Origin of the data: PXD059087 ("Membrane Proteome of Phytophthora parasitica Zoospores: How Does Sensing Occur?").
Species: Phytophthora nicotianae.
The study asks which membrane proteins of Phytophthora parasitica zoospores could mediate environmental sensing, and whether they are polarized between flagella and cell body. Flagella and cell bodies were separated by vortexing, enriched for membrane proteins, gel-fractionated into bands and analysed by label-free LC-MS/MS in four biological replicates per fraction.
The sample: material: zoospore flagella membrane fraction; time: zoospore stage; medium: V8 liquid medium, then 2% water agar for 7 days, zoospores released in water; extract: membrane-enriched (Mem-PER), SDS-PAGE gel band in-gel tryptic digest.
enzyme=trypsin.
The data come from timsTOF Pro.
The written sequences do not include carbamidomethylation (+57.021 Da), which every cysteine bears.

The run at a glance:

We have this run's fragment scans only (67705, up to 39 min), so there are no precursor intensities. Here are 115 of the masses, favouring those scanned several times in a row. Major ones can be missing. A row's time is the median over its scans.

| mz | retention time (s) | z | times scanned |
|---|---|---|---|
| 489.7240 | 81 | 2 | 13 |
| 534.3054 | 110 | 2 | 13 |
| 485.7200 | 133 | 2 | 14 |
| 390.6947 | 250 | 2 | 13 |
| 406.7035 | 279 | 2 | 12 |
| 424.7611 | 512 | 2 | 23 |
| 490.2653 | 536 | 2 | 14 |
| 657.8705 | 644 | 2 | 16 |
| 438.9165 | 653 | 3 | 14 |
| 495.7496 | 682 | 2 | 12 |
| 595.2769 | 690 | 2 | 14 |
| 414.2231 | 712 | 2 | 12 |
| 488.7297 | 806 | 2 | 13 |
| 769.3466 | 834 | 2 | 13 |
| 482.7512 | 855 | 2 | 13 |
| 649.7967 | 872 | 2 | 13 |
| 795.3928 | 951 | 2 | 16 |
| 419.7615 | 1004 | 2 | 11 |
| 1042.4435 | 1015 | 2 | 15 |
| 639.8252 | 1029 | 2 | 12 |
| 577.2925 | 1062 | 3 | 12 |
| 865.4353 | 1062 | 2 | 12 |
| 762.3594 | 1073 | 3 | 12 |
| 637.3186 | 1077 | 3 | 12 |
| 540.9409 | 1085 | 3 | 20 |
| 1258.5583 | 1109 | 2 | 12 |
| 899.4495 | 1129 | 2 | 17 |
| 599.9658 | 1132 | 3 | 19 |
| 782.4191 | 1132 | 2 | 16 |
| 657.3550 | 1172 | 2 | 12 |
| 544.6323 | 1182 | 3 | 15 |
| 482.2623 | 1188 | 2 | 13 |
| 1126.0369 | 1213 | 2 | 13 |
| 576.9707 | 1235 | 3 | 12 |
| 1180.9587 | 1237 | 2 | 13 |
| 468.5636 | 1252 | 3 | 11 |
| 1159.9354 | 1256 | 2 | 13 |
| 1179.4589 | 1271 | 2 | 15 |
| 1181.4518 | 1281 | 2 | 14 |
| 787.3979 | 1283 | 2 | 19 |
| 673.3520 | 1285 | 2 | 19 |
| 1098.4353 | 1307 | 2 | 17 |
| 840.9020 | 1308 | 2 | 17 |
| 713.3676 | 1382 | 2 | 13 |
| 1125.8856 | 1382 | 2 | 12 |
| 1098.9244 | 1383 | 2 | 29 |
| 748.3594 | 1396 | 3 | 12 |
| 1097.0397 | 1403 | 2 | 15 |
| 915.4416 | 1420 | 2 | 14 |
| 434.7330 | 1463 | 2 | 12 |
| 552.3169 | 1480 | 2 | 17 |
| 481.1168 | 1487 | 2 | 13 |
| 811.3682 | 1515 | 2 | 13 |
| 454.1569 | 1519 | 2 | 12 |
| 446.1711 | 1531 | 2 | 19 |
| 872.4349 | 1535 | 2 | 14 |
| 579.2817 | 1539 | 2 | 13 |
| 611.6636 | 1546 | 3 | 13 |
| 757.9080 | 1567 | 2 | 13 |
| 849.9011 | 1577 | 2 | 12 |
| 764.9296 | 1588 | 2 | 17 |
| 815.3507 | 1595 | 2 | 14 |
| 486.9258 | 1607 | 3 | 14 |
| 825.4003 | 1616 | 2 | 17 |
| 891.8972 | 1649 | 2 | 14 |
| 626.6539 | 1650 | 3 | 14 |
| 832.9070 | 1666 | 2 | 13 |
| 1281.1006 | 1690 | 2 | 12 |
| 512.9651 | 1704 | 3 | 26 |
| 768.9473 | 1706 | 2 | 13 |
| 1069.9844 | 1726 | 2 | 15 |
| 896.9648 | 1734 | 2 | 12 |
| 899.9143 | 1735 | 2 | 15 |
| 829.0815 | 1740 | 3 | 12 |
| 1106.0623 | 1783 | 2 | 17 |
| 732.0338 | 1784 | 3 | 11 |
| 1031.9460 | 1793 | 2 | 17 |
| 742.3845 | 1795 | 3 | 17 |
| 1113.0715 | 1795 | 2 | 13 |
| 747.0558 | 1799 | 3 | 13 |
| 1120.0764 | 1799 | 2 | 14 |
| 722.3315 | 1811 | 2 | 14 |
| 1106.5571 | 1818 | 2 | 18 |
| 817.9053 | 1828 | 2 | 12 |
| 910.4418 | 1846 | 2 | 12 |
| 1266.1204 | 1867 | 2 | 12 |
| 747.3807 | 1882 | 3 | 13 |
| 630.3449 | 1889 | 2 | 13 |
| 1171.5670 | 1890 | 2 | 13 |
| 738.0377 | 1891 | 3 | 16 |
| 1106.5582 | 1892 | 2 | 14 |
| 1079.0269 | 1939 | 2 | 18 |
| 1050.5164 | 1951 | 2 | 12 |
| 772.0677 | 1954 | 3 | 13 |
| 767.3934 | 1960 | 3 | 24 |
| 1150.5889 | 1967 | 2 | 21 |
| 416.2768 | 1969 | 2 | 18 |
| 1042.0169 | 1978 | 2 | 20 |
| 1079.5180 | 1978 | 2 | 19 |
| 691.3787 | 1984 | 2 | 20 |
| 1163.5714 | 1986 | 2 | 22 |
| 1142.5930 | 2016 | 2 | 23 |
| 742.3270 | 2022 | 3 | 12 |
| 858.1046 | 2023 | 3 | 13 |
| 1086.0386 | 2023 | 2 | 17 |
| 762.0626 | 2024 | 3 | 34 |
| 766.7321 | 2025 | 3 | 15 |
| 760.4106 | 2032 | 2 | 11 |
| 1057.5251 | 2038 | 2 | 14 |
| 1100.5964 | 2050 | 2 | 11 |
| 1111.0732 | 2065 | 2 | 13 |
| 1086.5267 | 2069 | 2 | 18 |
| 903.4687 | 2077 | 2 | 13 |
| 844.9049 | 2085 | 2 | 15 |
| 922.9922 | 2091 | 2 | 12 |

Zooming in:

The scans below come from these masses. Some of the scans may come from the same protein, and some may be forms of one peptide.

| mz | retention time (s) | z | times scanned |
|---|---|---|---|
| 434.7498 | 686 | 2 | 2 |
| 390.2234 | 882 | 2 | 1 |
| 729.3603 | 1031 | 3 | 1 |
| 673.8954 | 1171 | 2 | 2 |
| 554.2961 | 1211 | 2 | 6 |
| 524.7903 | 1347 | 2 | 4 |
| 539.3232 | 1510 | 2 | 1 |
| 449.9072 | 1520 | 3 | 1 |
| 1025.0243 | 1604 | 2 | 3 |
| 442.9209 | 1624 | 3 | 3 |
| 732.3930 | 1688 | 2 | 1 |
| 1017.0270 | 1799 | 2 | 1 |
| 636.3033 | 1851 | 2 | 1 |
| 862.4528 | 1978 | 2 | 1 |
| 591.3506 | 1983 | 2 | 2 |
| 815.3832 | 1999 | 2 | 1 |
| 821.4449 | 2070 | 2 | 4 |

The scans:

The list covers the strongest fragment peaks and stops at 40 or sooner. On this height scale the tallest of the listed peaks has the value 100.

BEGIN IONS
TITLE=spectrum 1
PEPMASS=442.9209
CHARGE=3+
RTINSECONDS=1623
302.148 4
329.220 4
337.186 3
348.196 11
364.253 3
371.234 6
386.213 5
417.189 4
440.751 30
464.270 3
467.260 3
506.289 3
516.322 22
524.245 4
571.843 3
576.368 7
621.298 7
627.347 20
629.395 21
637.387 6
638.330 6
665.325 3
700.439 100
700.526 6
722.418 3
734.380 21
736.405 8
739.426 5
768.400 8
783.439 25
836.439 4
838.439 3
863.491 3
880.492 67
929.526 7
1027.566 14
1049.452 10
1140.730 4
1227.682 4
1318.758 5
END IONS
Proposed sequence: VSLFPGVTHELK (0.90)
Protein: Peptidase M28 domain-containing protein (L914_07647, W2NGH7)
Assigned peaks:
mz,ion
348.196,internal SLF
371.234,y(3)-H2O
440.751,y(8)^2
621.298,internal PGVTHE
627.347,y(5)
783.439,y(7)
880.492,y(8)
1027.566,y(9)
1227.682,y(11)

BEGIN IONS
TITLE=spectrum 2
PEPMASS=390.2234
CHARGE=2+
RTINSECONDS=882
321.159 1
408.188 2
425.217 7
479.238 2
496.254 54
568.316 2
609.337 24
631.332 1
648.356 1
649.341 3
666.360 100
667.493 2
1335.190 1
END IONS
Proposed sequence: LGIASYR (0.95)
Protein: PLAC8 family protein (L914_03427, W2LR27)
Assigned peaks:
mz,ion
321.159,y(2)-NH3
408.188,y(3)-NH3
425.217,y(3)
496.254,y(4)
609.337,y(5)
648.356,y(6)-H2O
649.341,y(6)-NH3
666.360,y(6)

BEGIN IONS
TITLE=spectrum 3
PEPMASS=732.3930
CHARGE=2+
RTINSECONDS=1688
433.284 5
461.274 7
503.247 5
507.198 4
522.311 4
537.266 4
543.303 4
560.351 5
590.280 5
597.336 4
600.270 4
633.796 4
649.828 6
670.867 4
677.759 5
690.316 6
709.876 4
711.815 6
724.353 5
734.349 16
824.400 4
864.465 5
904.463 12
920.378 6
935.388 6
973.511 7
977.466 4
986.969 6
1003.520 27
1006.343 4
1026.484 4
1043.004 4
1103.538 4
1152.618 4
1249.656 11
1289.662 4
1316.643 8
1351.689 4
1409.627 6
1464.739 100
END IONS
Proposed sequence: LTFVVTVNGEEQK (0.85)
Protein: Glutathione reductase (L914_06993, W2LD01)
Assigned peaks:
mz,ion
433.284,a(4)
461.274,b(4)
560.351,b(5)
590.280,y(5)
904.463,y(8)
1003.520,y(9)
1249.656,y(11)

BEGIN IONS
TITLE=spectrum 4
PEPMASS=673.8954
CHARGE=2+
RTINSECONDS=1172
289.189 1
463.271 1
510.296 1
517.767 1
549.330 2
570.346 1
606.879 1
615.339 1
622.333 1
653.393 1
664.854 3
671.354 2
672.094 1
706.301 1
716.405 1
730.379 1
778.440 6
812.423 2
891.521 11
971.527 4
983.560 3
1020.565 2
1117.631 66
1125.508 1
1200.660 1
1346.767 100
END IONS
Proposed sequence: TKPELGLYGVAAK (0.99)
Protein: glutamate--tRNA ligase (AM587_10015602, A0A0W8CDI3)
Assigned peaks:
mz,ion
289.189,y(3)
778.440,y(8)
891.521,y(9)
1020.565,y(10)
1117.631,y(11)
1200.660,b(12)
1346.767,prec

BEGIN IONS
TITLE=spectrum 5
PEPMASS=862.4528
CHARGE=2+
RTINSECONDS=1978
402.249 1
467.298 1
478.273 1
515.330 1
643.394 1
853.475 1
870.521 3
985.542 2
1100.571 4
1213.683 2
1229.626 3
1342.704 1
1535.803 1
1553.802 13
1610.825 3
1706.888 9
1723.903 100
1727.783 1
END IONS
Proposed sequence: LGPNLEDDGGLQILNR (0.99)
Protein: glutamate--tRNA ligase (AM587_10015602, A0A0W8CDI3)
Assigned peaks:
mz,ion
402.249,y(3)
478.273,b(5)-NH3
515.330,y(4)
643.394,y(5)
870.521,y(8)
985.542,y(9)
1100.571,y(10)
1229.626,y(11)
1342.704,y(12)
1535.803,y(14)-H2O
1553.802,y(14)
1610.825,y(15)
1723.903,prec

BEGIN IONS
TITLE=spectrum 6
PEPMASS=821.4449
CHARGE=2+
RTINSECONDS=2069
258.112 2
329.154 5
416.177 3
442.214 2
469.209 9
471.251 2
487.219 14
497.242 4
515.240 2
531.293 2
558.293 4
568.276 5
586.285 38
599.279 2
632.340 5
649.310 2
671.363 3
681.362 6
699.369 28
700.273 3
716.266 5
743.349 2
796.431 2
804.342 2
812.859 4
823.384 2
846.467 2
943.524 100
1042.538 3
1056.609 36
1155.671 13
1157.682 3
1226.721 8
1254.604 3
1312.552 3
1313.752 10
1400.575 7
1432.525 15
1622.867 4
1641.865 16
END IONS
Proposed sequence: DAAASAVIPTLTLADGR (0.99)
Protein: glutamate--tRNA ligase (AM587_10015602, A0A0W8CDI3)
Assigned peaks:
mz,ion
258.112,b(3)
329.154,y(3)-H2O
416.177,b(5)
469.209,b(6)-H2O
487.219,b(6)
531.293,y(5)
558.293,a(7)
568.276,b(7)-H2O
586.285,b(7)
632.340,y(6)
681.362,b(8)-H2O
699.369,b(8)
796.431,b(9)
846.467,y(8)
943.524,y(9)
1056.609,y(10)
1155.671,y(11)
1226.721,y(12)
1313.752,y(13)

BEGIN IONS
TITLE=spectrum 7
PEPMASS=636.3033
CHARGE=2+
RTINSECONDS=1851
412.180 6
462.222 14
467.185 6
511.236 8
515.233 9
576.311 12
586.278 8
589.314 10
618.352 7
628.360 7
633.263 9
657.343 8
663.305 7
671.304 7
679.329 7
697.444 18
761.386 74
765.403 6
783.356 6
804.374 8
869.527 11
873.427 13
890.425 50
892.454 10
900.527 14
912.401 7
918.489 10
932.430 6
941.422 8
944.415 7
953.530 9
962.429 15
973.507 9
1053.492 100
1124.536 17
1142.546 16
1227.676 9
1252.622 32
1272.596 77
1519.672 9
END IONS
Proposed sequence: FAYEWLDAEK (0.99)
Protein: DUF1348 domain-containing protein (L917_01068, W2LY77)
Assigned peaks:
mz,ion
462.222,y(4)
761.386,y(6)
890.425,y(7)
1053.492,y(8)
1124.536,y(9)

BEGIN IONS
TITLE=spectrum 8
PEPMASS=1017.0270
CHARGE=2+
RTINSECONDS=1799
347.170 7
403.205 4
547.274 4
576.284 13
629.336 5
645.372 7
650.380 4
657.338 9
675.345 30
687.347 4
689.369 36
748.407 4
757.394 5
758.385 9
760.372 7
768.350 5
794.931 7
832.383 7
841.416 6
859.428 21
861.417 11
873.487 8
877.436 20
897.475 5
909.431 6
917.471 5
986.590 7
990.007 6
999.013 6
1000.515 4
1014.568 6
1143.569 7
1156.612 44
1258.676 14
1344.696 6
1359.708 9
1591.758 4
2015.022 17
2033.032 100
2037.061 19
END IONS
Proposed sequence: AQFTQVTTPGELAPMQVSK (0.90)
Protein: PLAC8 family protein (L914_03427, W2LR27)
Assigned peaks:
mz,ion
347.170,b(3)
576.284,b(5)
629.336,y(12)^2
657.338,b(6)-H2O
675.345,b(6)
689.369,y(6)
758.385,b(7)-H2O
859.428,b(8)-H2O
873.487,y(8)
877.436,b(8)
917.471,y(17)^2
1156.612,y(11)
1344.696,b(13)
2033.032,prec

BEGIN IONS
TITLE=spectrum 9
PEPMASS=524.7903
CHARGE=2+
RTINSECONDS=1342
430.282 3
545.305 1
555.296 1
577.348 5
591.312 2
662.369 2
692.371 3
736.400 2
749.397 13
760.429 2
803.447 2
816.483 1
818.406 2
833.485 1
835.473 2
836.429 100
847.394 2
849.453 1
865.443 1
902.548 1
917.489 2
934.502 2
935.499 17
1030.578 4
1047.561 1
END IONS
Proposed sequence: IVSGDFAIAR (0.90)
Protein: glutamate--tRNA ligase (AM587_10015602, A0A0W8CDI3)
Assigned peaks:
mz,ion
430.282,y(4)
577.348,y(5)
692.371,y(6)
749.397,y(7)
836.429,y(8)
917.489,y(9)-H2O
935.499,y(9)

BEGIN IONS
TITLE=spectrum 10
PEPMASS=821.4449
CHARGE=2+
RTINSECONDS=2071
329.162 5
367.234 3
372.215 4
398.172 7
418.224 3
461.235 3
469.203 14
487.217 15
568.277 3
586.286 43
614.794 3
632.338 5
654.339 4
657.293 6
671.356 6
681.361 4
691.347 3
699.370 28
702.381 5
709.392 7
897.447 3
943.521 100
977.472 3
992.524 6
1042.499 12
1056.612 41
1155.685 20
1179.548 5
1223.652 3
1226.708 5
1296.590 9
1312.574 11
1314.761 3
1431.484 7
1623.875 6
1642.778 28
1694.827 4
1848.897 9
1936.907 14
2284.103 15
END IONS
Same precursor as scan 6 and at about the same time. Shared peaks include scan 6's b(6), b(7), b(8), y(6), y(9), y(10), y(11) and y(12).
Proposed sequence: DAAASAVIPTLTLADGR (0.90)
Protein: glutamate--tRNA ligase (AM587_10015602, A0A0W8CDI3)
Assigned peaks:
mz,ion
329.162,y(3)-H2O
398.172,b(5)-H2O
469.203,b(6)-H2O
487.217,b(6)
568.277,b(7)-H2O
586.286,b(7)
632.338,y(6)
681.361,b(8)-H2O
699.370,b(8)
943.521,y(9)
1056.612,y(10)
1155.685,y(11)
1226.708,y(12)

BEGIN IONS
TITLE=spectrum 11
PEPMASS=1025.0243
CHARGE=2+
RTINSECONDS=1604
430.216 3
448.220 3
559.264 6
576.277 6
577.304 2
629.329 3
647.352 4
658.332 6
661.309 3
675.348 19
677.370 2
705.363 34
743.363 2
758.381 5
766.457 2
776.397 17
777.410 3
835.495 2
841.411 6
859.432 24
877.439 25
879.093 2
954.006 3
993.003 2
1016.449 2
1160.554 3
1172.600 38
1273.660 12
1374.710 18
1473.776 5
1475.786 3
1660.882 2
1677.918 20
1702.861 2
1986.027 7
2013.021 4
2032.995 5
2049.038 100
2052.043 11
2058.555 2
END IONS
Against scan 8, the neutral mass is about 15.99 Da heavier. Shared peaks include scan 8's b(5), b(6) and b(8). Moved by the same mass: scan 8's y(6) to 705.363, y(11) to 1172.600.
Proposed sequence: AQFTQVTTPGELAPM[+15.9949]QVSK (0.99)
Protein: PLAC8 family protein (L914_03427, W2LR27)
Assigned peaks:
mz,ion
430.216,b(4)-H2O
448.220,b(4)
576.277,b(5)
647.352,a(6)
658.332,b(6)-NH3
675.348,b(6)
705.363,y(6)
758.381,b(7)-H2O
776.397,b(7)
859.432,b(8)-H2O
877.439,b(8)
1160.554,b(11)
1172.600,y(11)
1273.660,b(12)
1374.710,y(13)
1473.776,y(14)
1702.861,y(16)
2049.038,prec

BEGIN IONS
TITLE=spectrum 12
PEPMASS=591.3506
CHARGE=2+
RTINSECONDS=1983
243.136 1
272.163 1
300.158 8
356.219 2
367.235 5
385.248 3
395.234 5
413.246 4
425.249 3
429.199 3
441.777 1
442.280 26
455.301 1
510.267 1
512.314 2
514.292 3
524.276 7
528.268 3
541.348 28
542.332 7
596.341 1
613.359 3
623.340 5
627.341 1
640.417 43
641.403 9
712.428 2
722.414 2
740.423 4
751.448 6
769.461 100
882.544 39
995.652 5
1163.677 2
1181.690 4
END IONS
Proposed sequence: EGLIEVVPLGR (0.99)
Protein: Peptidase M28 domain-containing protein (L914_07647, W2NGH7)
Assigned peaks:
mz,ion
243.136,internal IE
272.163,a(3)
300.158,b(3)
356.219,internal LIE
367.235,internal VPLG
385.248,a(4)
395.234,b(4)-H2O
413.246,b(4)
425.249,y(4)-NH3
441.777,y(8)^2
442.280,y(4)
524.276,b(5)-H2O
541.348,y(5)
623.340,b(6)-H2O
640.417,y(6)
712.428,a(7)
722.414,b(7)-H2O
740.423,b(7)
751.448,y(7)-H2O
769.461,y(7)
882.544,y(8)
1181.690,prec

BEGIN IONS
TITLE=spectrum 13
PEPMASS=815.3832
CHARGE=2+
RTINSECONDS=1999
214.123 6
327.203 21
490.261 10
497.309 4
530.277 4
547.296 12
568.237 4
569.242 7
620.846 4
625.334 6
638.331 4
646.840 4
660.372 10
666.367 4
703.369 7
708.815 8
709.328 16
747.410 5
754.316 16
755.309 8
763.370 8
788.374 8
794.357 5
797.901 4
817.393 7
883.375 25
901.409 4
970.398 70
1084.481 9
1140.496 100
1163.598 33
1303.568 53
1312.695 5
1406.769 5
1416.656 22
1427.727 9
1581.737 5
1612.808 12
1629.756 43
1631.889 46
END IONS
Proposed sequence: NVLYGISEWDDYR (0.99)
Protein: Peptidase M28 domain-containing protein (L914_07647, W2NGH7)
Assigned peaks:
mz,ion
327.203,b(3)
490.261,b(4)
547.296,b(5)
568.237,y(4)
660.372,b(6)
708.815,y(11)^2
747.410,b(7)
754.316,y(5)
883.375,y(6)
970.398,y(7)
1140.496,y(9)
1303.568,y(10)
1416.656,y(11)
1629.756,prec

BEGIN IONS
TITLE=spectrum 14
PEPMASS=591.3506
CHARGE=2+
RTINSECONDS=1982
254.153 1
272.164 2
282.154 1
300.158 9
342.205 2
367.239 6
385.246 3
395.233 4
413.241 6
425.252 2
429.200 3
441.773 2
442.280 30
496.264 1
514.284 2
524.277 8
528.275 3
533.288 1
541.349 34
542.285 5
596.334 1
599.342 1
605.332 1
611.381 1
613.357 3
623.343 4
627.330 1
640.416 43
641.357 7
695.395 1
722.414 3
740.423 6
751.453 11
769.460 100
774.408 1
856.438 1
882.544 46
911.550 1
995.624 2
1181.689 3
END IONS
Same precursor as scan 12 and at about the same time. Shared peaks include that scan's b(4), b(7), y(4), y(5), y(6), y(7), y(8) and y(8)^2.
Proposed sequence: EGLIEVVPLGR (0.99)
Protein: Peptidase M28 domain-containing protein (L914_07647, W2NGH7)
Assigned peaks:
mz,ion
272.164,a(3)
300.158,b(3)
342.205,internal IEV
385.246,a(4)
395.233,b(4)-H2O
413.241,b(4)
425.252,y(4)-NH3
441.773,y(8)^2
442.280,y(4)
524.277,b(5)-H2O
541.349,y(5)
542.285,b(5)
613.357,a(6)
623.343,b(6)-H2O
640.416,y(6)
641.357,b(6)
722.414,b(7)-H2O
740.423,b(7)
751.453,y(7)-H2O
769.460,y(7)
882.544,y(8)
995.624,y(9)
1181.689,prec

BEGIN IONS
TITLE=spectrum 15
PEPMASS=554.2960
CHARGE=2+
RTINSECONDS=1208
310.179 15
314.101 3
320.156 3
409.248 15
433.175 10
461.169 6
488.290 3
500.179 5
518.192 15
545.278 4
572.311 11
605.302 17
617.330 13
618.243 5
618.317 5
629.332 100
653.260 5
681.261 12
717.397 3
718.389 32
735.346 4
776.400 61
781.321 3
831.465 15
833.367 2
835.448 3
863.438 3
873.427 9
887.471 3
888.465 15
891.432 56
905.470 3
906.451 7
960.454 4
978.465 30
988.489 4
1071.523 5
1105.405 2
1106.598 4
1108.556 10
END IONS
Proposed sequence: EFILSQGASR (0.90)
Protein: glutamate--tRNA ligase (AM587_10015602, A0A0W8CDI3)
Assigned peaks:
mz,ion
545.278,prec-H2O^2
572.311,b(5)-H2O
605.302,y(6)
718.389,b(6)
831.465,y(8)

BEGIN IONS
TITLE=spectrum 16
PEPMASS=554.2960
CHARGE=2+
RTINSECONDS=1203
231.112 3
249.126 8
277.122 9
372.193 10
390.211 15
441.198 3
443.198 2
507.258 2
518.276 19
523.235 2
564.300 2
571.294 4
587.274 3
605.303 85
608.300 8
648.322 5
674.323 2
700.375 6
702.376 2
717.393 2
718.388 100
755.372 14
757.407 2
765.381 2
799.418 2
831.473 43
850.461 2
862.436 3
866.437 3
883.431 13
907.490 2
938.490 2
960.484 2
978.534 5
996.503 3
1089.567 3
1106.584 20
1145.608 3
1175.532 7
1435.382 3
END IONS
Same precursor as scan 15 and at about the same time. The peaks in common include scan 15's b(6), y(6) and y(8).
Proposed sequence: EFILSQGASR (0.99)
Protein: glutamate--tRNA ligase (AM587_10015602, A0A0W8CDI3)
Assigned peaks:
mz,ion
249.126,a(2)
277.122,b(2)
372.193,b(3)-H2O
390.211,y(4)
518.276,y(5)
605.303,y(6)
700.375,b(6)-H2O
718.388,b(6)
757.407,b(7)-H2O
831.473,y(8)
978.534,y(9)

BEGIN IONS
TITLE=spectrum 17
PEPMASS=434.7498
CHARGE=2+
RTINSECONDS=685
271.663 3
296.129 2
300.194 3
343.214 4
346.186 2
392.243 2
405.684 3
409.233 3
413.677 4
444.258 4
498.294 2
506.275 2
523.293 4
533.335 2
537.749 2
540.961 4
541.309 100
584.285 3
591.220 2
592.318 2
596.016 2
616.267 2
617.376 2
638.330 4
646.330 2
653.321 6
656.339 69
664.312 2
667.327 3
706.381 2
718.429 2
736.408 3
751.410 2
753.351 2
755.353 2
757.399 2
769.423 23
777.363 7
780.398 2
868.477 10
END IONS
Proposed sequence: VLDPTAPR (0.99)
Protein: glutamate--tRNA ligase (AM587_10015602, A0A0W8CDI3)
Assigned peaks:
mz,ion
300.194,a(3)
343.214,y(3)
444.258,y(4)
541.309,y(5)
638.330,y(6)-H2O
656.339,y(6)
751.410,y(7)-H2O
769.423,y(7)

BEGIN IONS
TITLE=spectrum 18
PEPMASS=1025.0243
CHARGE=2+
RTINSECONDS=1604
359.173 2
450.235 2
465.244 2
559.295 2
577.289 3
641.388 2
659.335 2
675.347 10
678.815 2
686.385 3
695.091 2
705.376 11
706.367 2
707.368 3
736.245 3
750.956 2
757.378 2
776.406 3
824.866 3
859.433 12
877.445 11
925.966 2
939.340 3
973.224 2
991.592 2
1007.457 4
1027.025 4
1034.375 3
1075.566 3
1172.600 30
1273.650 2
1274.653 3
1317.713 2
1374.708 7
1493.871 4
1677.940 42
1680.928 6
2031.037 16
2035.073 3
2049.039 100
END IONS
Same precursor as scan 11 and at about the same time. Shared peaks include that scan's b(6), b(7), b(8), b(12), y(6), y(11) and y(13).
Proposed sequence: AQFTQVTTPGELAPM[+15.9949]QVSK (0.90)
Protein: PLAC8 family protein (L914_03427, W2LR27)
Assigned peaks:
mz,ion
675.347,b(6)
705.376,y(6)
776.406,b(7)
859.433,b(8)-H2O
877.445,b(8)
1075.566,y(10)
1172.600,y(11)
1273.650,b(12)
1274.653,b(12) M+1
1374.708,y(13)
2049.039,prec

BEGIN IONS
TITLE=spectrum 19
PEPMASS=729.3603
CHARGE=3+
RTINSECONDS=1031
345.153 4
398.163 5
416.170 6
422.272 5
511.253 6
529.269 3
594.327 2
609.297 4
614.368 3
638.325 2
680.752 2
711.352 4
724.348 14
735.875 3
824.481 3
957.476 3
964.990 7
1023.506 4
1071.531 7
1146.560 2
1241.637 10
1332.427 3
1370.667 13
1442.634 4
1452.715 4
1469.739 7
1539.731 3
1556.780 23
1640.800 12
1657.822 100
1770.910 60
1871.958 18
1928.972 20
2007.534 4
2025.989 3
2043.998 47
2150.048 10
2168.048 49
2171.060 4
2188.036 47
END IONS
Proposed sequence: AADGTITSVEAVNHPEGDFKK (0.99)
Protein: glutamate--tRNA ligase (AM587_10015602, A0A0W8CDI3)
Assigned peaks:
mz,ion
398.163,b(5)-H2O
416.170,b(5)
422.272,y(3)
511.253,b(6)-H2O
529.269,b(6)
594.327,y(5)
957.476,y(8)
964.990,y(18)^2
1071.531,y(9)
1241.637,y(11)
1370.667,y(12)
1452.715,y(13)-NH3
1469.739,y(13)
1539.731,y(14)-NH3
1556.780,y(14)
1640.800,y(15)-NH3
1657.822,y(15)
1770.910,y(16)
1871.958,y(17)
1928.972,y(18)
2025.989,y(19)-H2O
2043.998,y(19)

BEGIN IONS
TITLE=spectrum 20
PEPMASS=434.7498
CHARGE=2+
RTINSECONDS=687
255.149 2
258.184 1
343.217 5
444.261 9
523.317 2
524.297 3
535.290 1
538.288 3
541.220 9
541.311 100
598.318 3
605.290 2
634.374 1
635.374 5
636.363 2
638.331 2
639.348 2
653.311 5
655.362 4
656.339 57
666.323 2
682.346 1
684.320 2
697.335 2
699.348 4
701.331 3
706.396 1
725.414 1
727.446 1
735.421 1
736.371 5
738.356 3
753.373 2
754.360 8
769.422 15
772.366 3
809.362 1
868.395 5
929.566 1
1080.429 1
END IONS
The same precursor as scan 17 and at about the same time. The peaks in common include that scan's y(4), y(5), y(6) and y(7).
Proposed sequence: VLDPTAPR (0.99)
Protein: glutamate--tRNA ligase (AM587_10015602, A0A0W8CDI3)
Assigned peaks:
mz,ion
255.149,y(2)-NH3
444.261,y(4)
541.311,y(5)
638.331,y(6)-H2O
656.339,y(6)
769.422,y(7)

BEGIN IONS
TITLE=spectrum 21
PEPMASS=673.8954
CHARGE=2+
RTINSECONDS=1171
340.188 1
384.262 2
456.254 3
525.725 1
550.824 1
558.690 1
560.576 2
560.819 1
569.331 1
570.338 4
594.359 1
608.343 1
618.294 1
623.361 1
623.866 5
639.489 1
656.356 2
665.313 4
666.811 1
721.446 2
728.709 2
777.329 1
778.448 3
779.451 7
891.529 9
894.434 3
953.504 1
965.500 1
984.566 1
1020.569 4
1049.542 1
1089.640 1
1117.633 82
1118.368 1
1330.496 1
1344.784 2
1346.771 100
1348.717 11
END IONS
The same precursor as scan 4 and at about the same time. Shared peaks include scan 4's y(8), y(9), y(10) and y(11).
Proposed sequence: TKPELGLYGVAAK (0.99)
Protein: glutamate--tRNA ligase (AM587_10015602, A0A0W8CDI3)
Assigned peaks:
mz,ion
340.188,internal PEL
456.254,b(4)
569.331,b(5)
608.343,y(6)
623.361,y(12)^2
778.448,y(8)
891.529,y(9)
1020.569,y(10)
1117.633,y(11)
1346.771,prec

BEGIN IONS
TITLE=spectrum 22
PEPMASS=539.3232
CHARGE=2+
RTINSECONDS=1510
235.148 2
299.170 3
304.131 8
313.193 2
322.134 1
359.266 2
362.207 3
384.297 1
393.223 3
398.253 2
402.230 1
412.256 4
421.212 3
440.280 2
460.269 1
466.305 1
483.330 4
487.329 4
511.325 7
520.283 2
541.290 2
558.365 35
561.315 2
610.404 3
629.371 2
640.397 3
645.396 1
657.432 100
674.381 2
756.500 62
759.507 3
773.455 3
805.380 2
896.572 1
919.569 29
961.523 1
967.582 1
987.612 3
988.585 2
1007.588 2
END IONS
Proposed sequence: ASYVVAQLVK (0.99)
Protein: glutamate--tRNA ligase (AM587_10015602, A0A0W8CDI3)
Assigned peaks:
mz,ion
304.131,b(3)-H2O
359.266,y(3)
362.207,internal YVV
412.256,internal VAQL
421.212,b(4)
487.329,y(4)
520.283,b(5)
558.365,y(5)
640.397,y(6)-NH3
657.432,y(6)
756.500,y(7)
919.569,y(8)
988.585,y(9)-H2O

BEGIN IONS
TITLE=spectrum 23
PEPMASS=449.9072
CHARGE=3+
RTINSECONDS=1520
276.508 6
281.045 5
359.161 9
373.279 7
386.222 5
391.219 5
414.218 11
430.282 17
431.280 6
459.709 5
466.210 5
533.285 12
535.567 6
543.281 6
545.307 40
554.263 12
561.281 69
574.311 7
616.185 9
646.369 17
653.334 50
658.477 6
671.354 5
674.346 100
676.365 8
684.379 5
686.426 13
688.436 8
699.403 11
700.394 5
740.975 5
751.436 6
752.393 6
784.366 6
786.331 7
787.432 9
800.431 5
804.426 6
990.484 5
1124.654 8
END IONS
Proposed sequence: RGEAFLEDALAR (0.90)
Protein: Peptidase M28 domain-containing protein (L914_07647, W2NGH7)
Assigned peaks:
mz,ion
414.218,b(4)
430.282,y(4)
533.285,a(5)
543.281,b(5)-H2O
545.307,y(5)
561.281,b(5)
674.346,y(6)
787.432,y(7)

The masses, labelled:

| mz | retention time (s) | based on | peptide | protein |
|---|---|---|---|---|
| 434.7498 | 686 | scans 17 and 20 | VLDPTAPR | glutamate--tRNA ligase (A0A0W8CDI3) |
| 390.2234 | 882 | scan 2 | LGIASYR | PLAC8 family protein (W2LR27) |
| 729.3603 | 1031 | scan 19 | AADGTITSVEAVNHPEGDFKK | glutamate--tRNA ligase (A0A0W8CDI3) |
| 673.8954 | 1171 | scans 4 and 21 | TKPELGLYGVAAK | glutamate--tRNA ligase (A0A0W8CDI3) |
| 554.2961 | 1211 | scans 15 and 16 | EFILSQGASR | glutamate--tRNA ligase (A0A0W8CDI3) |
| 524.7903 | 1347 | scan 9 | IVSGDFAIAR | glutamate--tRNA ligase (A0A0W8CDI3) |
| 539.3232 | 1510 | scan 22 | ASYVVAQLVK | glutamate--tRNA ligase (A0A0W8CDI3) |
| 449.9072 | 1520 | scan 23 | RGEAFLEDALAR | Peptidase M28 domain-containing protein (W2NGH7) |
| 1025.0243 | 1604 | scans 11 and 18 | AQFTQVTTPGELAPM[+15.9949]QVSK | PLAC8 family protein (W2LR27) |
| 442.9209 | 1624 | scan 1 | VSLFPGVTHELK | Peptidase M28 domain-containing protein (W2NGH7) |
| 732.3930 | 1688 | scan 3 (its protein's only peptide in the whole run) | LTFVVTVNGEEQK | Glutathione reductase (W2LD01) (rests on one peptide) |
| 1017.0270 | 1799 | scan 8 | AQFTQVTTPGELAPMQVSK | PLAC8 family protein (W2LR27) |
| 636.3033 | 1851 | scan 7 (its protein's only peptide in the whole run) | FAYEWLDAEK | DUF1348 domain-containing protein (W2LY77) (rests on one peptide) |
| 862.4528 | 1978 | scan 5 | LGPNLEDDGGLQILNR | glutamate--tRNA ligase (A0A0W8CDI3) |
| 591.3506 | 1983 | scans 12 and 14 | EGLIEVVPLGR | Peptidase M28 domain-containing protein (W2NGH7) |
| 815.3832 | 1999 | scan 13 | NVLYGISEWDDYR | Peptidase M28 domain-containing protein (W2NGH7) |
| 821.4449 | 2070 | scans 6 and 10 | DAAASAVIPTLTLADGR | glutamate--tRNA ligase (A0A0W8CDI3) |

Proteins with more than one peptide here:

- Scans 1, 12, 13, 14 and 23: 4 peptides of Peptidase M28 domain-containing protein (L914_07647, W2NGH7). These scans cover residues 730-752 and 812-836 of its 868 residues.
- Scans 2, 8, 11 and 18: 2 peptides of PLAC8 family protein (L914_03427, W2LR27). These scans cover residues 11-29 and 94-100 of its 234 residues.
- Scans 4, 5, 6, 9, 10, 15, 16, 17, 19, 20, 21 and 22: 8 peptides of glutamate--tRNA ligase (AM587_10015602, A0A0W8CDI3). These scans cover residues 163-172, 183-209, 214-226, 251-266, 635-644, 661-668 and 746-766 of its 936 residues.